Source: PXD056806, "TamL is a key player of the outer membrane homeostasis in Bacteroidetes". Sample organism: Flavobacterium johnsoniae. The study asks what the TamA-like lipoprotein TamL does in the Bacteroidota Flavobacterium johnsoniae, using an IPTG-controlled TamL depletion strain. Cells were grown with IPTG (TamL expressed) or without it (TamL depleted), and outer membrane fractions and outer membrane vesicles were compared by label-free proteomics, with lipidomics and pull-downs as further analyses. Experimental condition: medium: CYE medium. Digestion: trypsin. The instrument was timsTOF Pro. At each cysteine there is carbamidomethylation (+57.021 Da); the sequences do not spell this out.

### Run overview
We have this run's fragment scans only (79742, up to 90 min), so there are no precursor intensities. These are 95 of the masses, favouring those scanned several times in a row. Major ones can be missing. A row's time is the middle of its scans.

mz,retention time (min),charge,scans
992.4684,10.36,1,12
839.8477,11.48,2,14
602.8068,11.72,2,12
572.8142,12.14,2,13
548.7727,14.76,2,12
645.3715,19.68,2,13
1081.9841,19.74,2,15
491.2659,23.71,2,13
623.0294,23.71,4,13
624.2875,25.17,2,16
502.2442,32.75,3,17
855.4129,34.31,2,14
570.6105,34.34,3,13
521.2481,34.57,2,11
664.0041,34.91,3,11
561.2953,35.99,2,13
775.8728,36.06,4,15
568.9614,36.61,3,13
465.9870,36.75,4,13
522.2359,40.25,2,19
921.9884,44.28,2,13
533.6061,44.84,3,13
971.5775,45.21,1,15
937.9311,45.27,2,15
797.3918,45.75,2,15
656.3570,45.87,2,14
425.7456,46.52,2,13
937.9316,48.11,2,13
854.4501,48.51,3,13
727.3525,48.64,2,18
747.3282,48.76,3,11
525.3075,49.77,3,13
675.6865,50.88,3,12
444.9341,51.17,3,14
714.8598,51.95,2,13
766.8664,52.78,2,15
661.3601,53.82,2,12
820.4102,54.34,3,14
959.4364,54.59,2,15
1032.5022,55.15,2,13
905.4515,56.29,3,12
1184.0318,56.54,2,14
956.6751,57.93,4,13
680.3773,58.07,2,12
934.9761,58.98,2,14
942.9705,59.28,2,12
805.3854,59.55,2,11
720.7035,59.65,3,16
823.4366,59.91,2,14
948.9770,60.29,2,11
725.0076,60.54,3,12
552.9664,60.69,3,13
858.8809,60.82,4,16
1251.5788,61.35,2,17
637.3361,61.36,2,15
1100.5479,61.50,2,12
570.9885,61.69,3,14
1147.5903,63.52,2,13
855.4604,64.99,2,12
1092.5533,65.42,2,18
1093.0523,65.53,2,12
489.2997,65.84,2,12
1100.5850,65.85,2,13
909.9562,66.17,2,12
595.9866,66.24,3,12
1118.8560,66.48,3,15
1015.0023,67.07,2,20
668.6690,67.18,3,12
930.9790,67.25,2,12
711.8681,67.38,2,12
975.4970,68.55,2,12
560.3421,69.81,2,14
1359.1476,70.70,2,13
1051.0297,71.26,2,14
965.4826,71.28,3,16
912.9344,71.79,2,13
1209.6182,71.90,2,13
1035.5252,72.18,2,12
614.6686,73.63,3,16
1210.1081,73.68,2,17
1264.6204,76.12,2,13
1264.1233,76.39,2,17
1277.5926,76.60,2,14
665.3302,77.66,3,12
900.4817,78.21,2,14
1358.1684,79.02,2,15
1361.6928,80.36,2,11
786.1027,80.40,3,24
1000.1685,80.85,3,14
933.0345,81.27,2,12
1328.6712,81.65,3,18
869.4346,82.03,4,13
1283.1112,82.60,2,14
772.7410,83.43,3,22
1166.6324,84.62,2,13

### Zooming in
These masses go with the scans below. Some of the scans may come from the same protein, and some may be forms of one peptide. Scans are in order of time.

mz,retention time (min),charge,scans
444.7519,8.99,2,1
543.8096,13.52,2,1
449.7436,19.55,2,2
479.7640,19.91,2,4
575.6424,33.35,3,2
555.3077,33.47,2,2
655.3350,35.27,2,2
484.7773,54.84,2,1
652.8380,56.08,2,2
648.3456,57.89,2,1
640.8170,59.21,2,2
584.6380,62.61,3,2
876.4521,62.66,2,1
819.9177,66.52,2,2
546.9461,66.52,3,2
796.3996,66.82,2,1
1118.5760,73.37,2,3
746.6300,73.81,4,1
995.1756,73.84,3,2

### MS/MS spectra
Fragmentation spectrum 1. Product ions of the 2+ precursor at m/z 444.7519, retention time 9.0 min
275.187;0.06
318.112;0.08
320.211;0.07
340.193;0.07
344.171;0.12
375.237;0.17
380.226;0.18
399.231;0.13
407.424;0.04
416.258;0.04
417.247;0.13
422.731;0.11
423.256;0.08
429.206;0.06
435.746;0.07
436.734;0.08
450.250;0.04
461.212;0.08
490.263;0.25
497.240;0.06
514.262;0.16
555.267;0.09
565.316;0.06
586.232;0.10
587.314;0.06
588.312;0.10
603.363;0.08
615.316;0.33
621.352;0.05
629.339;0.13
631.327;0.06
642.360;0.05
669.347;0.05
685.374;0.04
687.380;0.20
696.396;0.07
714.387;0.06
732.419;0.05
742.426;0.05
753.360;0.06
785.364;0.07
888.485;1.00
Peak assignments: y3 = 375.237, y4 = 490.263, y6++ = 380.226, b3 = 399.231, b4 = 514.262, b5 = 615.316, b6 = 714.387, y5-NH3 = 629.339, y6-NH3 = 742.426, b4-NH3 = 497.240, a5 = 587.314, p-H2O++ = 435.746, p = 888.485
ID: ELRDTVR
Confidence: 0.90
Could also be: n/a
Protein: 1-acyl-sn-glycerol-3-phosphate acyltransferase (Fjoh_0989, A5FLA3)

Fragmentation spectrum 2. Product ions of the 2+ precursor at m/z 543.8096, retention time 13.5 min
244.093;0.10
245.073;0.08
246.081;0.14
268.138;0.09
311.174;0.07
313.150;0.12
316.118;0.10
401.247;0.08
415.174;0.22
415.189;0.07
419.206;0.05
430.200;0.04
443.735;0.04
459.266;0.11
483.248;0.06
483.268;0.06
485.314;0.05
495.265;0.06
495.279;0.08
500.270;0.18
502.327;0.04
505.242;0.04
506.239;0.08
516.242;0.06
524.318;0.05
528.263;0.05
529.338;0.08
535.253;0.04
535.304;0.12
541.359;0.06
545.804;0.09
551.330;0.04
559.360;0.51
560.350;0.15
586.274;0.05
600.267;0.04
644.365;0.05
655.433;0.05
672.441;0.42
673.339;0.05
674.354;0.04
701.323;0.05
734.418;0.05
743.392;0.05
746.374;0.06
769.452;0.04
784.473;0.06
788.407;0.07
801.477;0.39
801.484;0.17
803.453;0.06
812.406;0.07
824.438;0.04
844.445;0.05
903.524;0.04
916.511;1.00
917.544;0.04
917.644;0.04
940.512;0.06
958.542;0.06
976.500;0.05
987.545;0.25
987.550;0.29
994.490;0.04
Peak assignments: y4 = 502.327, y5 = 559.360, y6 = 672.441, y7 = 801.484, y7++ = 401.247, y8 = 916.511, y9 = 987.545, b4 = 415.189, b5 = 528.263, b8 = 812.406, b9 = 940.512, y4-NH3 = 485.314, a5 = 500.270, p-NH3++ = 535.304
ID: VADEIGQVKK
Confidence: 0.99
Could also be: n/a
Protein: chorismate mutase (Fjoh_0514, A5FML3)

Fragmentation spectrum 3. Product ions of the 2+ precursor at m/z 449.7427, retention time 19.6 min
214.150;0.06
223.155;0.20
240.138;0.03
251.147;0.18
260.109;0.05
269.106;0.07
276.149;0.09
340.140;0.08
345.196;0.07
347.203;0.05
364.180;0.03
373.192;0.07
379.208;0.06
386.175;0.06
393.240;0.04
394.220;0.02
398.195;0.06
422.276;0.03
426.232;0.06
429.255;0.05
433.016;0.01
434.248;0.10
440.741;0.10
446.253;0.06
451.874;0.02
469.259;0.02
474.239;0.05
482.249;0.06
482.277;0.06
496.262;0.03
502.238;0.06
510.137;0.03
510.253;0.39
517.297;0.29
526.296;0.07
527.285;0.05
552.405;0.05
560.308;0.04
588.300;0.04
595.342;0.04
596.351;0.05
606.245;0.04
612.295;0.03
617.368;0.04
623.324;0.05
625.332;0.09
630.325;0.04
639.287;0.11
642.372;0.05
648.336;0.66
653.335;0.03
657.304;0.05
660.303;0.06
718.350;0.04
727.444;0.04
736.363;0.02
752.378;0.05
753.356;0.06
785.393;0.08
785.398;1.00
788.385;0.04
Peak assignments: y4 = 446.253, y5 = 517.297, y6 = 648.336, y7 = 785.398, b2 = 251.147, b5 = 510.253, b6 = 623.324, b7 = 752.378, y6-H2O = 630.325, b3-H2O = 364.180, a2 = 223.155, a5 = 482.249, p-H2O++ = 440.741, int(HM) = 269.106, int(HMA) = 340.140, int(MAGI) = 373.192
ID: LHMAGIEK
Confidence: 0.99
Could also be: n/a
Protein: chorismate mutase (Fjoh_0514, A5FML3)

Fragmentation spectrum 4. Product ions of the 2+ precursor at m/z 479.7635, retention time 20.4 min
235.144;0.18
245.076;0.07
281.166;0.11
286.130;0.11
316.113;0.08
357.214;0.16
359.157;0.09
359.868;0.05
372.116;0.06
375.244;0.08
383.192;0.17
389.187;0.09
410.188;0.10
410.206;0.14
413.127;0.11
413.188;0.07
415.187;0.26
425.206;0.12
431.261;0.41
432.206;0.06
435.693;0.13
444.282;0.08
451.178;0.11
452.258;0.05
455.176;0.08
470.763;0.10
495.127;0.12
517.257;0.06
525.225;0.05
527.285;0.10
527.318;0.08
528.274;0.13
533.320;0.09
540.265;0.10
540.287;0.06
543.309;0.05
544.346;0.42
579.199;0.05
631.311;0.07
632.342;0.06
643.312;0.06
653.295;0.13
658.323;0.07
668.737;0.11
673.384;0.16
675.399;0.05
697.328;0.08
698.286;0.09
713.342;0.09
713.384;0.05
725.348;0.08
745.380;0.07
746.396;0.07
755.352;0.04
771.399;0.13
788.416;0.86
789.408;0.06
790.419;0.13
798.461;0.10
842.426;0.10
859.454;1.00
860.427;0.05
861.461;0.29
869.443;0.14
Relative to scan 2, the neutral mass is about 128.09 Da lighter. Shared peaks include scan 2's b4 and b5. Moved by the same mass: scan 2's y5 to 431.261 (y4 here), y6 to 544.346 (y5 here), y7 to 673.384 (y6 here), y8 to 788.416 (y7 here), y9 to 859.454 (y8 here).
Peak assignments: y4 = 431.261, y5 = 544.346, y6 = 673.384, y7 = 788.416, y8 = 859.454, b4 = 415.187, b5 = 528.274, b7 = 713.342, y3-NH3 = 357.214, y5-NH3 = 527.318, y7-NH3 = 771.399, y8-NH3 = 842.426, p-H2O++ = 470.763, int(DE) = 245.076, int(ADE) = 316.113
ID: VADEIGQVK
Confidence: 0.99
Could also be: n/a
Protein: chorismate mutase (Fjoh_0514, A5FML3)

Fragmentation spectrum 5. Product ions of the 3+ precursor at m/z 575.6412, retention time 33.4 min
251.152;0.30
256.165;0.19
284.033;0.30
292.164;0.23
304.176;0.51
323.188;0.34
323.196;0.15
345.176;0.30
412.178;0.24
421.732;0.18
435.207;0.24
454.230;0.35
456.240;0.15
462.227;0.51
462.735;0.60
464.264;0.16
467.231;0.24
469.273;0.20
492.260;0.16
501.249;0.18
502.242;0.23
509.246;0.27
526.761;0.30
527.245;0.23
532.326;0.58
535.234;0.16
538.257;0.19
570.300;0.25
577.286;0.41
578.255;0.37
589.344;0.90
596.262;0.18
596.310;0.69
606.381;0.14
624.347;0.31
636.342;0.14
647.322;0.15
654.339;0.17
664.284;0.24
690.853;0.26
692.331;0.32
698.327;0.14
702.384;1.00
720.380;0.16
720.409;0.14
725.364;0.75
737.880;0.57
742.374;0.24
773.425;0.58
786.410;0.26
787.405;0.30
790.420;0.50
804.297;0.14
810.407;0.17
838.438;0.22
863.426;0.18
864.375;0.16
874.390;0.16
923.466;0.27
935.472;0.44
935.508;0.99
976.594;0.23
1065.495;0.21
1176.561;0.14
Peak assignments: y5 = 596.310, y6 = 725.364, y7 = 838.438, y8 = 935.508, y14++ = 737.880, b2 = 251.152, b5 = 532.326, b6 = 589.344, b8 = 790.420, b13++ = 690.853, y4-H2O = 464.264, y11-NH3 = 1176.561, b3-H2O = 304.176, b10-NH3++ = 492.260, int(PLEN) = 454.230, int(PLENHT) = 692.331
ID: HLAPIGNSPLENHTPK
Confidence: 0.99
Could also be: n/a
Protein: Amino acid/peptide transporter (Fjoh_1421, A5FK09)

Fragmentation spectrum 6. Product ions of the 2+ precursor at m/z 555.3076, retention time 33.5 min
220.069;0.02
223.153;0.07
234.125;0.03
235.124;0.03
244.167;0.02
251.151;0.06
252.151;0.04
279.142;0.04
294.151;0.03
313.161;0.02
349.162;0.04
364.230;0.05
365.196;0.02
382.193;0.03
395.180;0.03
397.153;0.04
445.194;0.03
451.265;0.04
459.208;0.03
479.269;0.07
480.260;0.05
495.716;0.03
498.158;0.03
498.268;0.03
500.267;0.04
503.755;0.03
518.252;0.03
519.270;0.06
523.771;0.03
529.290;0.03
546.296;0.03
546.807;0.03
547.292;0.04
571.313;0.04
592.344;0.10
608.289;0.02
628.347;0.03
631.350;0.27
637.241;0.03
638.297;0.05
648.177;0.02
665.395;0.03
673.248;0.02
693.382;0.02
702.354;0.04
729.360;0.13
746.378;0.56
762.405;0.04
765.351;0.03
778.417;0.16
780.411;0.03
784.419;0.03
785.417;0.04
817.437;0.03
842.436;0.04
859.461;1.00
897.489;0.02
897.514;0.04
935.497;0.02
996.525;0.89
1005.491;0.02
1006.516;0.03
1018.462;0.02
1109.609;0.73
Peak assignments: y5 = 631.350, y6 = 746.378, y7 = 859.461, y8 = 996.525, b2 = 251.151, b3 = 364.230, b4 = 479.269, b5 = 592.344, b6 = 693.382, b8 = 935.497, y4-H2O = 500.267, y6-NH3 = 729.360, y7-NH3 = 842.436, a2 = 223.153, a4 = 451.265, a6 = 665.395, p-H2O++ = 546.296, p = 1109.609
ID: LHLDITQNR
Confidence: 0.99
Could also be: n/a
Protein: Uncharacterized protein (Fjoh_1903, A5FIM8)

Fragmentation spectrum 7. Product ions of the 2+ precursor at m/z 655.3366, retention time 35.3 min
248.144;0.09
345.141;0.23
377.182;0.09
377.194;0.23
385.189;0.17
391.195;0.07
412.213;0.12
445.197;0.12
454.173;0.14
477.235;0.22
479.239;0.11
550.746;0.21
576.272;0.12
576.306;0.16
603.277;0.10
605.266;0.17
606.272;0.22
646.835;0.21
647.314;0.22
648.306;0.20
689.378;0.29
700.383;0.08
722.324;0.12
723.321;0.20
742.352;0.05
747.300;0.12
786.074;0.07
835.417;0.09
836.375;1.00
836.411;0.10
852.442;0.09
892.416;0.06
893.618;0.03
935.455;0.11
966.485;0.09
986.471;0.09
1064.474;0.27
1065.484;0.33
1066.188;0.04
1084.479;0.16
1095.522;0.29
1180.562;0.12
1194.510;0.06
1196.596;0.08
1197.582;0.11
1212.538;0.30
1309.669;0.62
Peak assignments: y4 = 477.235, y5 = 576.306, y6 = 689.378, y7 = 852.442, y8 = 966.485, y9 = 1095.522, y10 = 1196.596, y7-NH3 = 835.417, b5-H2O = 603.277, p-NH3++ = 646.835
ID: LTENYLVSNEK
Confidence: 0.99
Could also be: n/a
Protein: NAD-dependent epimerase/dehydratase (Fjoh_0337, A5FN52)

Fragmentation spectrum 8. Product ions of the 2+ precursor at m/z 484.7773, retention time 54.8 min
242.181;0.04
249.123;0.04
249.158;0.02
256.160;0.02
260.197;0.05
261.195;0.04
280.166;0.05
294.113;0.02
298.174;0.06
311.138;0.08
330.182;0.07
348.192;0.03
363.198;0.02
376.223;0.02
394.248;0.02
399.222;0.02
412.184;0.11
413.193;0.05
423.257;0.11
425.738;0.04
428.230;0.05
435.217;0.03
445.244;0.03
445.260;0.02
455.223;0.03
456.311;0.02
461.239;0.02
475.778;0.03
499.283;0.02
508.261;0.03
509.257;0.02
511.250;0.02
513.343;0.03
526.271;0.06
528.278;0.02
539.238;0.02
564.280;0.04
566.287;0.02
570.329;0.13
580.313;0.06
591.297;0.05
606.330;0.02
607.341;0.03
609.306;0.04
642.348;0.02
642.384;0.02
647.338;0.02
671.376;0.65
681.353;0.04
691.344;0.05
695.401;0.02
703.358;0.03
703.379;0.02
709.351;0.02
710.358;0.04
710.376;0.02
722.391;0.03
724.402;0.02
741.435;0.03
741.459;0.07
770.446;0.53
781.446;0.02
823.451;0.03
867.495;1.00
Peak assignments: y2 = 260.197, y3 = 423.257, y4 = 570.329, y5 = 671.376, y6 = 770.446, y7 = 867.495, b3 = 298.174, b4 = 399.222, b6 = 709.351, y7-NH3++ = 425.738, b3-H2O = 280.166, b5-H2O = 528.278, b6-H2O = 691.344, p-H2O++ = 475.778, int(TF) = 249.123, int(FY) = 311.138, int(VTF-H2O) = 330.182, int(VTF) = 348.192, int(TFY) = 412.184, int(PVTF) = 445.244
ID: TPVTFYIK
Confidence: 0.99
Could also be: n/a
Protein: Uncharacterized protein (Fjoh_1903, A5FIM8)

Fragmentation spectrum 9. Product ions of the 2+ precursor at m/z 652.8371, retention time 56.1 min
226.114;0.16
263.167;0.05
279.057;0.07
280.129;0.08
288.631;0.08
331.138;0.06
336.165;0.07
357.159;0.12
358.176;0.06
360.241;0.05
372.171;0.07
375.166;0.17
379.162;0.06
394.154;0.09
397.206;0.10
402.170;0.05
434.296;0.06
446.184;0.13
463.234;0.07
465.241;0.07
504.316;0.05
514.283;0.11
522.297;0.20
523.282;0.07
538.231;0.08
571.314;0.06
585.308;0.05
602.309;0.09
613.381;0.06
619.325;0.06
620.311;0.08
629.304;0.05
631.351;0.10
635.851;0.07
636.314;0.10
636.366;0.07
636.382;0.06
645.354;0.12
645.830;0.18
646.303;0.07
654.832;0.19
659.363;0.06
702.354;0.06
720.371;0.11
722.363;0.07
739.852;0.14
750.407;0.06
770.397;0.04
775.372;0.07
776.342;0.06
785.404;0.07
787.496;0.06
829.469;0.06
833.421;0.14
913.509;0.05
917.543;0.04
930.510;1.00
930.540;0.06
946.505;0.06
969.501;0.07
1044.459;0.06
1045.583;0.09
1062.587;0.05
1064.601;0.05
Peak assignments: y4 = 463.234, y6 = 619.325, y7 = 720.371, y9 = 930.510, y10++ = 522.297, b5 = 585.308, b3-H2O = 357.159
ID: CTLPLTGVGCVK
Confidence: 0.90
Could also be: n/a
Protein: 3-oxoacid CoA-transferase subunit B (SAMN05444388_10884, A0A1M5RBM8)

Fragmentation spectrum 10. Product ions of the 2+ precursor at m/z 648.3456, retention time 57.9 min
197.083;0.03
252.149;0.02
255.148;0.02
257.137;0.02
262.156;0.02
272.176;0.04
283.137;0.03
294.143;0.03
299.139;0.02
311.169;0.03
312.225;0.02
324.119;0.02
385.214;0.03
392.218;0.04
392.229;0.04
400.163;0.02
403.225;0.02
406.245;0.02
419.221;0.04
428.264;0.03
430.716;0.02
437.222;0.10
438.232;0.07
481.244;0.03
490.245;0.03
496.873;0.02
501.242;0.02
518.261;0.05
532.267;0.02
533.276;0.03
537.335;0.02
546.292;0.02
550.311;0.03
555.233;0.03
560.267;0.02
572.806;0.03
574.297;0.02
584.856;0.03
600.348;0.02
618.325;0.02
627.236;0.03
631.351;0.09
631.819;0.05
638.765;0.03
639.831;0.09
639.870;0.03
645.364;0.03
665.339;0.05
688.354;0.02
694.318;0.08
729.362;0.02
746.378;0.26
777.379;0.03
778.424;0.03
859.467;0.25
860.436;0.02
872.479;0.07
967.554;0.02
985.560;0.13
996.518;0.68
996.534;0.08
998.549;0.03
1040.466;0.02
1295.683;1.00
Relative to scan 6, this peptide measures about 186.08 Da heavier. Recurring here: scan 6's y5, y6, y7 and y8. Shifted by that mass: scan 6's b3 to 550.311 (b4 here), b4 to 665.339 (b5 here), b5 to 778.424 (b6 here).
Peak assignments: y4 = 518.261, y5 = 631.351, y6 = 746.378, y7 = 859.467, y8 = 996.518, b4 = 550.311, b5 = 665.339, b6 = 778.424, y4-NH3 = 501.242, y8-NH3++ = 490.245, b3-H2O = 419.221, a2 = 272.176, p-NH3++ = 639.831, p = 1295.683
ID: WLHLDITQNR
Confidence: 0.99
Could also be: n/a
Protein: Uncharacterized protein (Fjoh_1903, A5FIM8)
Probable second peptide in the scan: NPVIQVLEQQK (2+, m/z 648.37): b3 = 311.169, y4 = 532.267, y7 = 872.479, y8 = 985.560

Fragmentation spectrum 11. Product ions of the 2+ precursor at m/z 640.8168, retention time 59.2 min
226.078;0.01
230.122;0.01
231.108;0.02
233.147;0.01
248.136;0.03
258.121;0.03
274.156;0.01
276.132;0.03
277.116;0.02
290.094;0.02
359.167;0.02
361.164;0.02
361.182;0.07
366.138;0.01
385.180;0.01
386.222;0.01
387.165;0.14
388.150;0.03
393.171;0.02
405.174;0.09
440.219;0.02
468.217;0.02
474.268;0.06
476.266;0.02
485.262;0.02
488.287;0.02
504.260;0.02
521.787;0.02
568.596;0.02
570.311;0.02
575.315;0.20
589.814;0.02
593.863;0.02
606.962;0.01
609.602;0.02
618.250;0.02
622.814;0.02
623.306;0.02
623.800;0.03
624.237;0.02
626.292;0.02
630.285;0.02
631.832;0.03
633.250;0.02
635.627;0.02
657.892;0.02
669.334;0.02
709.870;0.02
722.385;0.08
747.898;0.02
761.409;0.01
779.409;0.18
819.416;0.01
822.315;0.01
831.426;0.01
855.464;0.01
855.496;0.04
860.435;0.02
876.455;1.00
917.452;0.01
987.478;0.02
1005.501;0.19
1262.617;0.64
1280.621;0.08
Peak assignments: y3 = 361.182, y4 = 474.268, y5 = 575.315, y6 = 722.385, y7 = 779.409, y8 = 876.455, y9 = 1005.501, b2 = 276.132, b3 = 405.174, y9-H2O = 987.478, b2-H2O = 258.121, b3-H2O = 387.165, b3-NH3 = 388.150, a2 = 248.136, p = 1280.621, int(FE) = 277.116
ID: QFEPGFTLGER
Confidence: 0.99
Could also be: n/a
Protein: Ferredoxin--NADP reductase (Fjoh_1507, A5FJT9)

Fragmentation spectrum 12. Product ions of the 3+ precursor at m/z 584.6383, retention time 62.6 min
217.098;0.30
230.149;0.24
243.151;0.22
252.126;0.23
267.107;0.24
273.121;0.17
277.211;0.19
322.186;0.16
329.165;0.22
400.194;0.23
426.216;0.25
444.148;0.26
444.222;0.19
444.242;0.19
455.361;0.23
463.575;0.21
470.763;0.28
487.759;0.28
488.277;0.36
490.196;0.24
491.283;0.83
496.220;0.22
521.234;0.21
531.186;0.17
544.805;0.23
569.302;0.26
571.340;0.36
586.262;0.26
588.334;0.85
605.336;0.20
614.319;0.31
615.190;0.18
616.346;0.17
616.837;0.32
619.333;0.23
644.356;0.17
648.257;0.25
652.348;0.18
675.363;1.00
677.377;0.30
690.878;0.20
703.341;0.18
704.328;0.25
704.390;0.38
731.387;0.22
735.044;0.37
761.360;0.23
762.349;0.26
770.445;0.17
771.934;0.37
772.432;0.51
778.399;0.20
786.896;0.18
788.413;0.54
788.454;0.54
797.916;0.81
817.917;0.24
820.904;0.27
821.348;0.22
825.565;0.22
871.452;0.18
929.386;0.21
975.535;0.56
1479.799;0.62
Peak assignments: y4 = 491.283, y5 = 588.334, y6 = 675.363, y7 = 788.454, y11++ = 616.346, y13 = 1479.799, b3 = 273.121, b5 = 521.234, y7-H2O = 770.445, y13-H2O++ = 731.387, y14-H2O++ = 788.413, b7-NH3 = 648.257, b8-NH3 = 761.360, int(SGLW) = 444.222
ID: TGNTFSGLWISPDTKK
Confidence: 0.90
Could also be: n/a
Protein: Uncharacterized protein (Fjoh_1903, A5FIM8)

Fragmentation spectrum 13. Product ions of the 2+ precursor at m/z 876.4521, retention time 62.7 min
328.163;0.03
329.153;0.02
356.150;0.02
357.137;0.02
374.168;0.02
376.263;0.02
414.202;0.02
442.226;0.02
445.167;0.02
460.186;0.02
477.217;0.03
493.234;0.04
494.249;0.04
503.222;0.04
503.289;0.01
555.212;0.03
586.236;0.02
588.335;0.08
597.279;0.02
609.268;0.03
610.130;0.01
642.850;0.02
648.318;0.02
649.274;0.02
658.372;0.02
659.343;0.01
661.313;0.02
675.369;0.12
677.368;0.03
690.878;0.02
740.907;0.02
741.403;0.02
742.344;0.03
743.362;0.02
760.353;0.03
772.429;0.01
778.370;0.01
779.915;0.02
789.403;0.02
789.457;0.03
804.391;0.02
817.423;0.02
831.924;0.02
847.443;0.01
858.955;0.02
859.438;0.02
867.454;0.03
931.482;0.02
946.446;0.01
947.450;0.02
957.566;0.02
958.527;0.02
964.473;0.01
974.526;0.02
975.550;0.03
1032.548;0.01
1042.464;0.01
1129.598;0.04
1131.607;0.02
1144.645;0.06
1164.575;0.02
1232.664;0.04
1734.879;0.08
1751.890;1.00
Peak assignments: y5 = 588.335, y6 = 675.369, y8 = 974.526, y10 = 1144.645, b4 = 374.168, b8 = 778.370, b11 = 1164.575, y15-NH3++ = 817.423, b4-H2O = 356.150, b4-NH3 = 357.137, b5-H2O = 503.222, b8-H2O = 760.353, b9-H2O = 946.446, p-H2O++ = 867.454, p = 1751.890, b9-H2O M+1 = 947.450
ID: TGNTFSGLWISPDTKK
Confidence: 0.90
Could also be: n/a
Protein: Uncharacterized protein (Fjoh_1903, A5FIM8)

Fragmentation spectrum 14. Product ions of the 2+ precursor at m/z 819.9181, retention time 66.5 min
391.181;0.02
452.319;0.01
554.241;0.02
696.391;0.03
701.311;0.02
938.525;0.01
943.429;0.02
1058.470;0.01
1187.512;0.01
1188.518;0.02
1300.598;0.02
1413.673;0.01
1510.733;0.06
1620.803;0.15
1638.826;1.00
Peak assignments: y3 = 391.181, y4 = 554.241, y5 = 701.311, y7 = 943.429, y8 = 1058.470, y9 = 1187.512, y10 = 1300.598, y11 = 1413.673, y12 = 1510.733, b4 = 452.319, b6 = 696.391, b8 = 938.525, p = 1638.826, y9 M+1 = 1188.518
ID: KPLIEDIEFYEDK
Confidence: 0.99
Could also be: n/a
Protein: Ferredoxin--NADP reductase (Fjoh_1507, A5FJT9)

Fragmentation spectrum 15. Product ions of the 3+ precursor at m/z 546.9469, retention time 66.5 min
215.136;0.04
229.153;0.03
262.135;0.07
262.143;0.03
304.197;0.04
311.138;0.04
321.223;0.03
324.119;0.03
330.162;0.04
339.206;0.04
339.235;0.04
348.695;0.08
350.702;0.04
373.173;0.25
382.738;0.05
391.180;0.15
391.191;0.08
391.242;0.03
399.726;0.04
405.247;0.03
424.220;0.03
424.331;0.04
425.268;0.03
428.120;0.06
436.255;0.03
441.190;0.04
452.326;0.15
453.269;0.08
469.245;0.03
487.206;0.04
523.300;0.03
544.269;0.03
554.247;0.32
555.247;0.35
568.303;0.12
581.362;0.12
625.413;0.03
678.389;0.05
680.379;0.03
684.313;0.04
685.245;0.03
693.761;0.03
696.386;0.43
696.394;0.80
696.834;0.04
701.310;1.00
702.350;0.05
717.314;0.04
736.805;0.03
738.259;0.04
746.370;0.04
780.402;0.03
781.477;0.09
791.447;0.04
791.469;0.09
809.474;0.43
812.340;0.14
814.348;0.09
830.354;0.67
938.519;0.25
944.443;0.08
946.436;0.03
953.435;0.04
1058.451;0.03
Same neutral mass as scan 14, at another charge and at about the same time. The peaks in common include that scan's b4, b6, b8, y3, y4, y5 and y8.
Peak assignments: y2 = 262.143, y3 = 391.180, y4 = 554.247, y5 = 701.310, y6 = 830.354, y8 = 1058.451, b3 = 339.235, b4 = 452.326, b5 = 581.362, b6 = 696.394, b6++ = 348.695, b7 = 809.474, b7++ = 405.247, b8 = 938.519, y3-H2O = 373.173, y6-H2O = 812.340, b3-H2O = 321.223, b6-H2O = 678.389, b7-H2O = 791.469, a7 = 781.477, int(FY) = 311.138, int(PLIE) = 453.269
ID: KPLIEDIEFYEDK
Confidence: 0.99
Could also be: n/a
Protein: Ferredoxin--NADP reductase (Fjoh_1507, A5FJT9)

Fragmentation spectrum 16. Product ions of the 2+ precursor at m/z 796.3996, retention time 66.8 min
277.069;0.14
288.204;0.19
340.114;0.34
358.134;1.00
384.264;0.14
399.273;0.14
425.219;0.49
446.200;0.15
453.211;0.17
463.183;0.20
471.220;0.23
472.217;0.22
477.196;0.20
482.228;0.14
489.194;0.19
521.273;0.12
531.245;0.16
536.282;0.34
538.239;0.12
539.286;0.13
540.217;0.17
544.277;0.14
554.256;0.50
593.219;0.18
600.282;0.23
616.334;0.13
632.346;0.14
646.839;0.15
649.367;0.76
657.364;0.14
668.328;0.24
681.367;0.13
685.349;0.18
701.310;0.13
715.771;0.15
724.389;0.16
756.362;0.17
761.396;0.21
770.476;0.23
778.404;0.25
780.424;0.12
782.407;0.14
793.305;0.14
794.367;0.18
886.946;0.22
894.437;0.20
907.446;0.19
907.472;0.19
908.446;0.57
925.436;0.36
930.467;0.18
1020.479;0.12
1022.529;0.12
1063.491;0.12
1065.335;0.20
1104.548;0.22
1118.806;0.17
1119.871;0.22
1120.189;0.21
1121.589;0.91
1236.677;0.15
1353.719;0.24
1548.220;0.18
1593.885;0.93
Peak assignments: y4 = 536.282, y5 = 649.367, y6 = 778.404, y7 = 907.446, y9 = 1121.589, b3 = 358.134, b4 = 471.220, b6 = 685.349, y5-NH3 = 632.346, y9-NH3 = 1104.548, b4-H2O = 453.211, b5-H2O = 554.256, b6-NH3 = 668.328, b8-H2O = 925.436
ID: ENNITLEEIQNFK
Confidence: 0.99
Could also be: n/a
Protein: Amino acid/peptide transporter (Fjoh_1421, A5FK09)

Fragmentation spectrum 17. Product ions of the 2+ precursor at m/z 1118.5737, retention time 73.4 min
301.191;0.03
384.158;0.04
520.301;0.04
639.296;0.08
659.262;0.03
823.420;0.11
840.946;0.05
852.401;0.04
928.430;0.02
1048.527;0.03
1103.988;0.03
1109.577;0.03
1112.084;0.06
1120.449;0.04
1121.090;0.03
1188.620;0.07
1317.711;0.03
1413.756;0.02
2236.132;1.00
Peak assignments: y11 = 1188.620, y13 = 1413.756, b5 = 639.296, b7 = 823.420, b9 = 1048.527, p-H2O++ = 1109.577
ID: CHILDALPQPGGQLSELYPK
Confidence: 0.60
Could also be: none of these (prob. 0.40)
Protein: Ferredoxin--NADP reductase (Fjoh_1507, A5FJT9), if the peptide is right

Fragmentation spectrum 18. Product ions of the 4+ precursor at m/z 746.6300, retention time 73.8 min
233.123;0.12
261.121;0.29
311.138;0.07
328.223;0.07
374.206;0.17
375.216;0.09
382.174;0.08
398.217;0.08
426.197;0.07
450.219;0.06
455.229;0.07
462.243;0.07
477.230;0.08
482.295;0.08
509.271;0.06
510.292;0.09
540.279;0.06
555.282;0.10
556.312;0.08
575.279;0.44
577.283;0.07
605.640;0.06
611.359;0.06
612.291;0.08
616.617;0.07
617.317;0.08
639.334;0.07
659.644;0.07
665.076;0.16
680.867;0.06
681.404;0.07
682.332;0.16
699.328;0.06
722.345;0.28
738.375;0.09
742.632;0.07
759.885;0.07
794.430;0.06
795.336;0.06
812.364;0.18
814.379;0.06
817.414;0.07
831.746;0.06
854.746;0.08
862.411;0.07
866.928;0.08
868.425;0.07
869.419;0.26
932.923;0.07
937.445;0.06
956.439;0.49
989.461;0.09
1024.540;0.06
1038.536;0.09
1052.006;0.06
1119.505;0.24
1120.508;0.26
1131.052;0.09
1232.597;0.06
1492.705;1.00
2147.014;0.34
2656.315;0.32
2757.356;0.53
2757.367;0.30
Peak assignments: y7 = 812.364, y10++ = 577.283, y18+++ = 659.644, y20 = 2147.014, y25 = 2656.315, y26 = 2757.356, b3 = 328.223, y7-NH3 = 795.336, y11-NH3++ = 612.291
ID: LITPAEVIGINGAEHVESLDIEENGAHR
Confidence: 0.60
Could also be: none of these (prob. 0.40)
Protein: Ferredoxin--NADP reductase (Fjoh_1507, A5FJT9), if the peptide is right

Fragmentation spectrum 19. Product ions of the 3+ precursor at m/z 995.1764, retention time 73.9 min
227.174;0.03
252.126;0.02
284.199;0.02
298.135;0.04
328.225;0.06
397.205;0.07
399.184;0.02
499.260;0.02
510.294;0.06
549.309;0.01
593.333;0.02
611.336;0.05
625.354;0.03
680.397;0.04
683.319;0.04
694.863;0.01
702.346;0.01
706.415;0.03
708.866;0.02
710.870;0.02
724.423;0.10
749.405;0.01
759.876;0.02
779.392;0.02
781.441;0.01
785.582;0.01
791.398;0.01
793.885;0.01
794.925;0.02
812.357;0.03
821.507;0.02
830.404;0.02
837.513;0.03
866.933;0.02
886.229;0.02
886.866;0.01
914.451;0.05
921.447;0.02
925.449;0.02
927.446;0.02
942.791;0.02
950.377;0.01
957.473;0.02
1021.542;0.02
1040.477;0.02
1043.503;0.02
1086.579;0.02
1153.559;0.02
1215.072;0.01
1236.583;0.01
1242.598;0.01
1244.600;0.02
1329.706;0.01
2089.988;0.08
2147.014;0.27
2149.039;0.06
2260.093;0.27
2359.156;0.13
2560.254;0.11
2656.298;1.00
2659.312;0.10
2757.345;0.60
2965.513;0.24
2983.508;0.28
Peak assignments: y6 = 683.319, y7 = 812.357, y8 = 925.449, y9 = 1040.477, y10 = 1153.559, y19 = 2089.988, y20 = 2147.014, y21 = 2260.093, y22 = 2359.156, y23++ = 1244.600, y25 = 2656.298, y26 = 2757.345, b2 = 227.174, b3 = 328.225, b6 = 625.354, b7 = 724.423, b8 = 837.513, b21++ = 1086.579, b7-H2O = 706.415, b15-H2O++ = 749.405, p = 2983.508, int(IGI) = 284.199, int(PAEV) = 397.205, int(TPAE) = 399.184, int(PAEVI) = 510.294
ID: LITPAEVIGINGAEHVESLDIEENGAHR
Confidence: 0.90
Could also be: n/a
Protein: Ferredoxin--NADP reductase (Fjoh_1507, A5FJT9)

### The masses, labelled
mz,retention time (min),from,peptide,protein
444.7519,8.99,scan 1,ELRDTVR,1-acyl-sn-glycerol-3-phosphate acyltransferase (A5FLA3)
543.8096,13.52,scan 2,VADEIGQVKK,chorismate mutase (A5FML3)
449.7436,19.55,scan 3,LHMAGIEK,chorismate mutase (A5FML3)
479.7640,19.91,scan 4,VADEIGQVK,chorismate mutase (A5FML3)
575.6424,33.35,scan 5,HLAPIGNSPLENHTPK,Amino acid/peptide transporter (A5FK09)
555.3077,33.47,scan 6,LHLDITQNR,Uncharacterized protein (A5FIM8)
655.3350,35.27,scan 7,LTENYLVSNEK,NAD-dependent epimerase/dehydratase (A5FN52)
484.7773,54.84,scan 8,TPVTFYIK,Uncharacterized protein (A5FIM8)
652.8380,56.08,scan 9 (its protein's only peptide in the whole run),CTLPLTGVGCVK,3-oxoacid CoA-transferase subunit B (A0A1M5RBM8) (rests on one peptide)
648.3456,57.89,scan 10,WLHLDITQNR,Uncharacterized protein (A5FIM8)
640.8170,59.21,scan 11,QFEPGFTLGER,Fjoh_1507
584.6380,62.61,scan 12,TGNTFSGLWISPDTKK,Uncharacterized protein (A5FIM8)
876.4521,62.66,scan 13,TGNTFSGLWISPDTKK,Uncharacterized protein (A5FIM8)
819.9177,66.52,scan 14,KPLIEDIEFYEDK,Fjoh_1507
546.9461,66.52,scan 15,KPLIEDIEFYEDK,Fjoh_1507
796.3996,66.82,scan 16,ENNITLEEIQNFK,Amino acid/peptide transporter (A5FK09)
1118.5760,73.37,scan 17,CHILDALPQPGGQLSELYPK (uncertain),"Fjoh_1507, if the peptide is right"
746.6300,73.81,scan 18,LITPAEVIGINGAEHVESLDIEENGAHR (uncertain),"Fjoh_1507, if the peptide is right"
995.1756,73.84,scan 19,LITPAEVIGINGAEHVESLDIEENGAHR,Fjoh_1507

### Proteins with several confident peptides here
- Scans 2, 3 and 4: 3 peptides of chorismate mutase (Fjoh_0514, A5FML3). These scans cover residues 153-160 and 297-306 of its 360 residues.
- Scans 5 and 16: 2 peptides of Amino acid/peptide transporter (Fjoh_1421, A5FK09). These scans cover residues 2-14 and 199-214 of its 494 residues.
- Scans 6, 8, 10, 12 and 13: 4 peptides of Uncharacterized protein (Fjoh_1903, A5FIM8). These scans cover residues 38-45, 68-77 and 99-114 of its 147 residues.
- Scans 11, 14, 15 and 19: 3 peptides of Ferredoxin--NADP reductase (Fjoh_1507, A5FJT9). These scans cover residues 75-85, 125-137 and 207-234 of its 350 residues. Scans 17 and 18 may belong here too.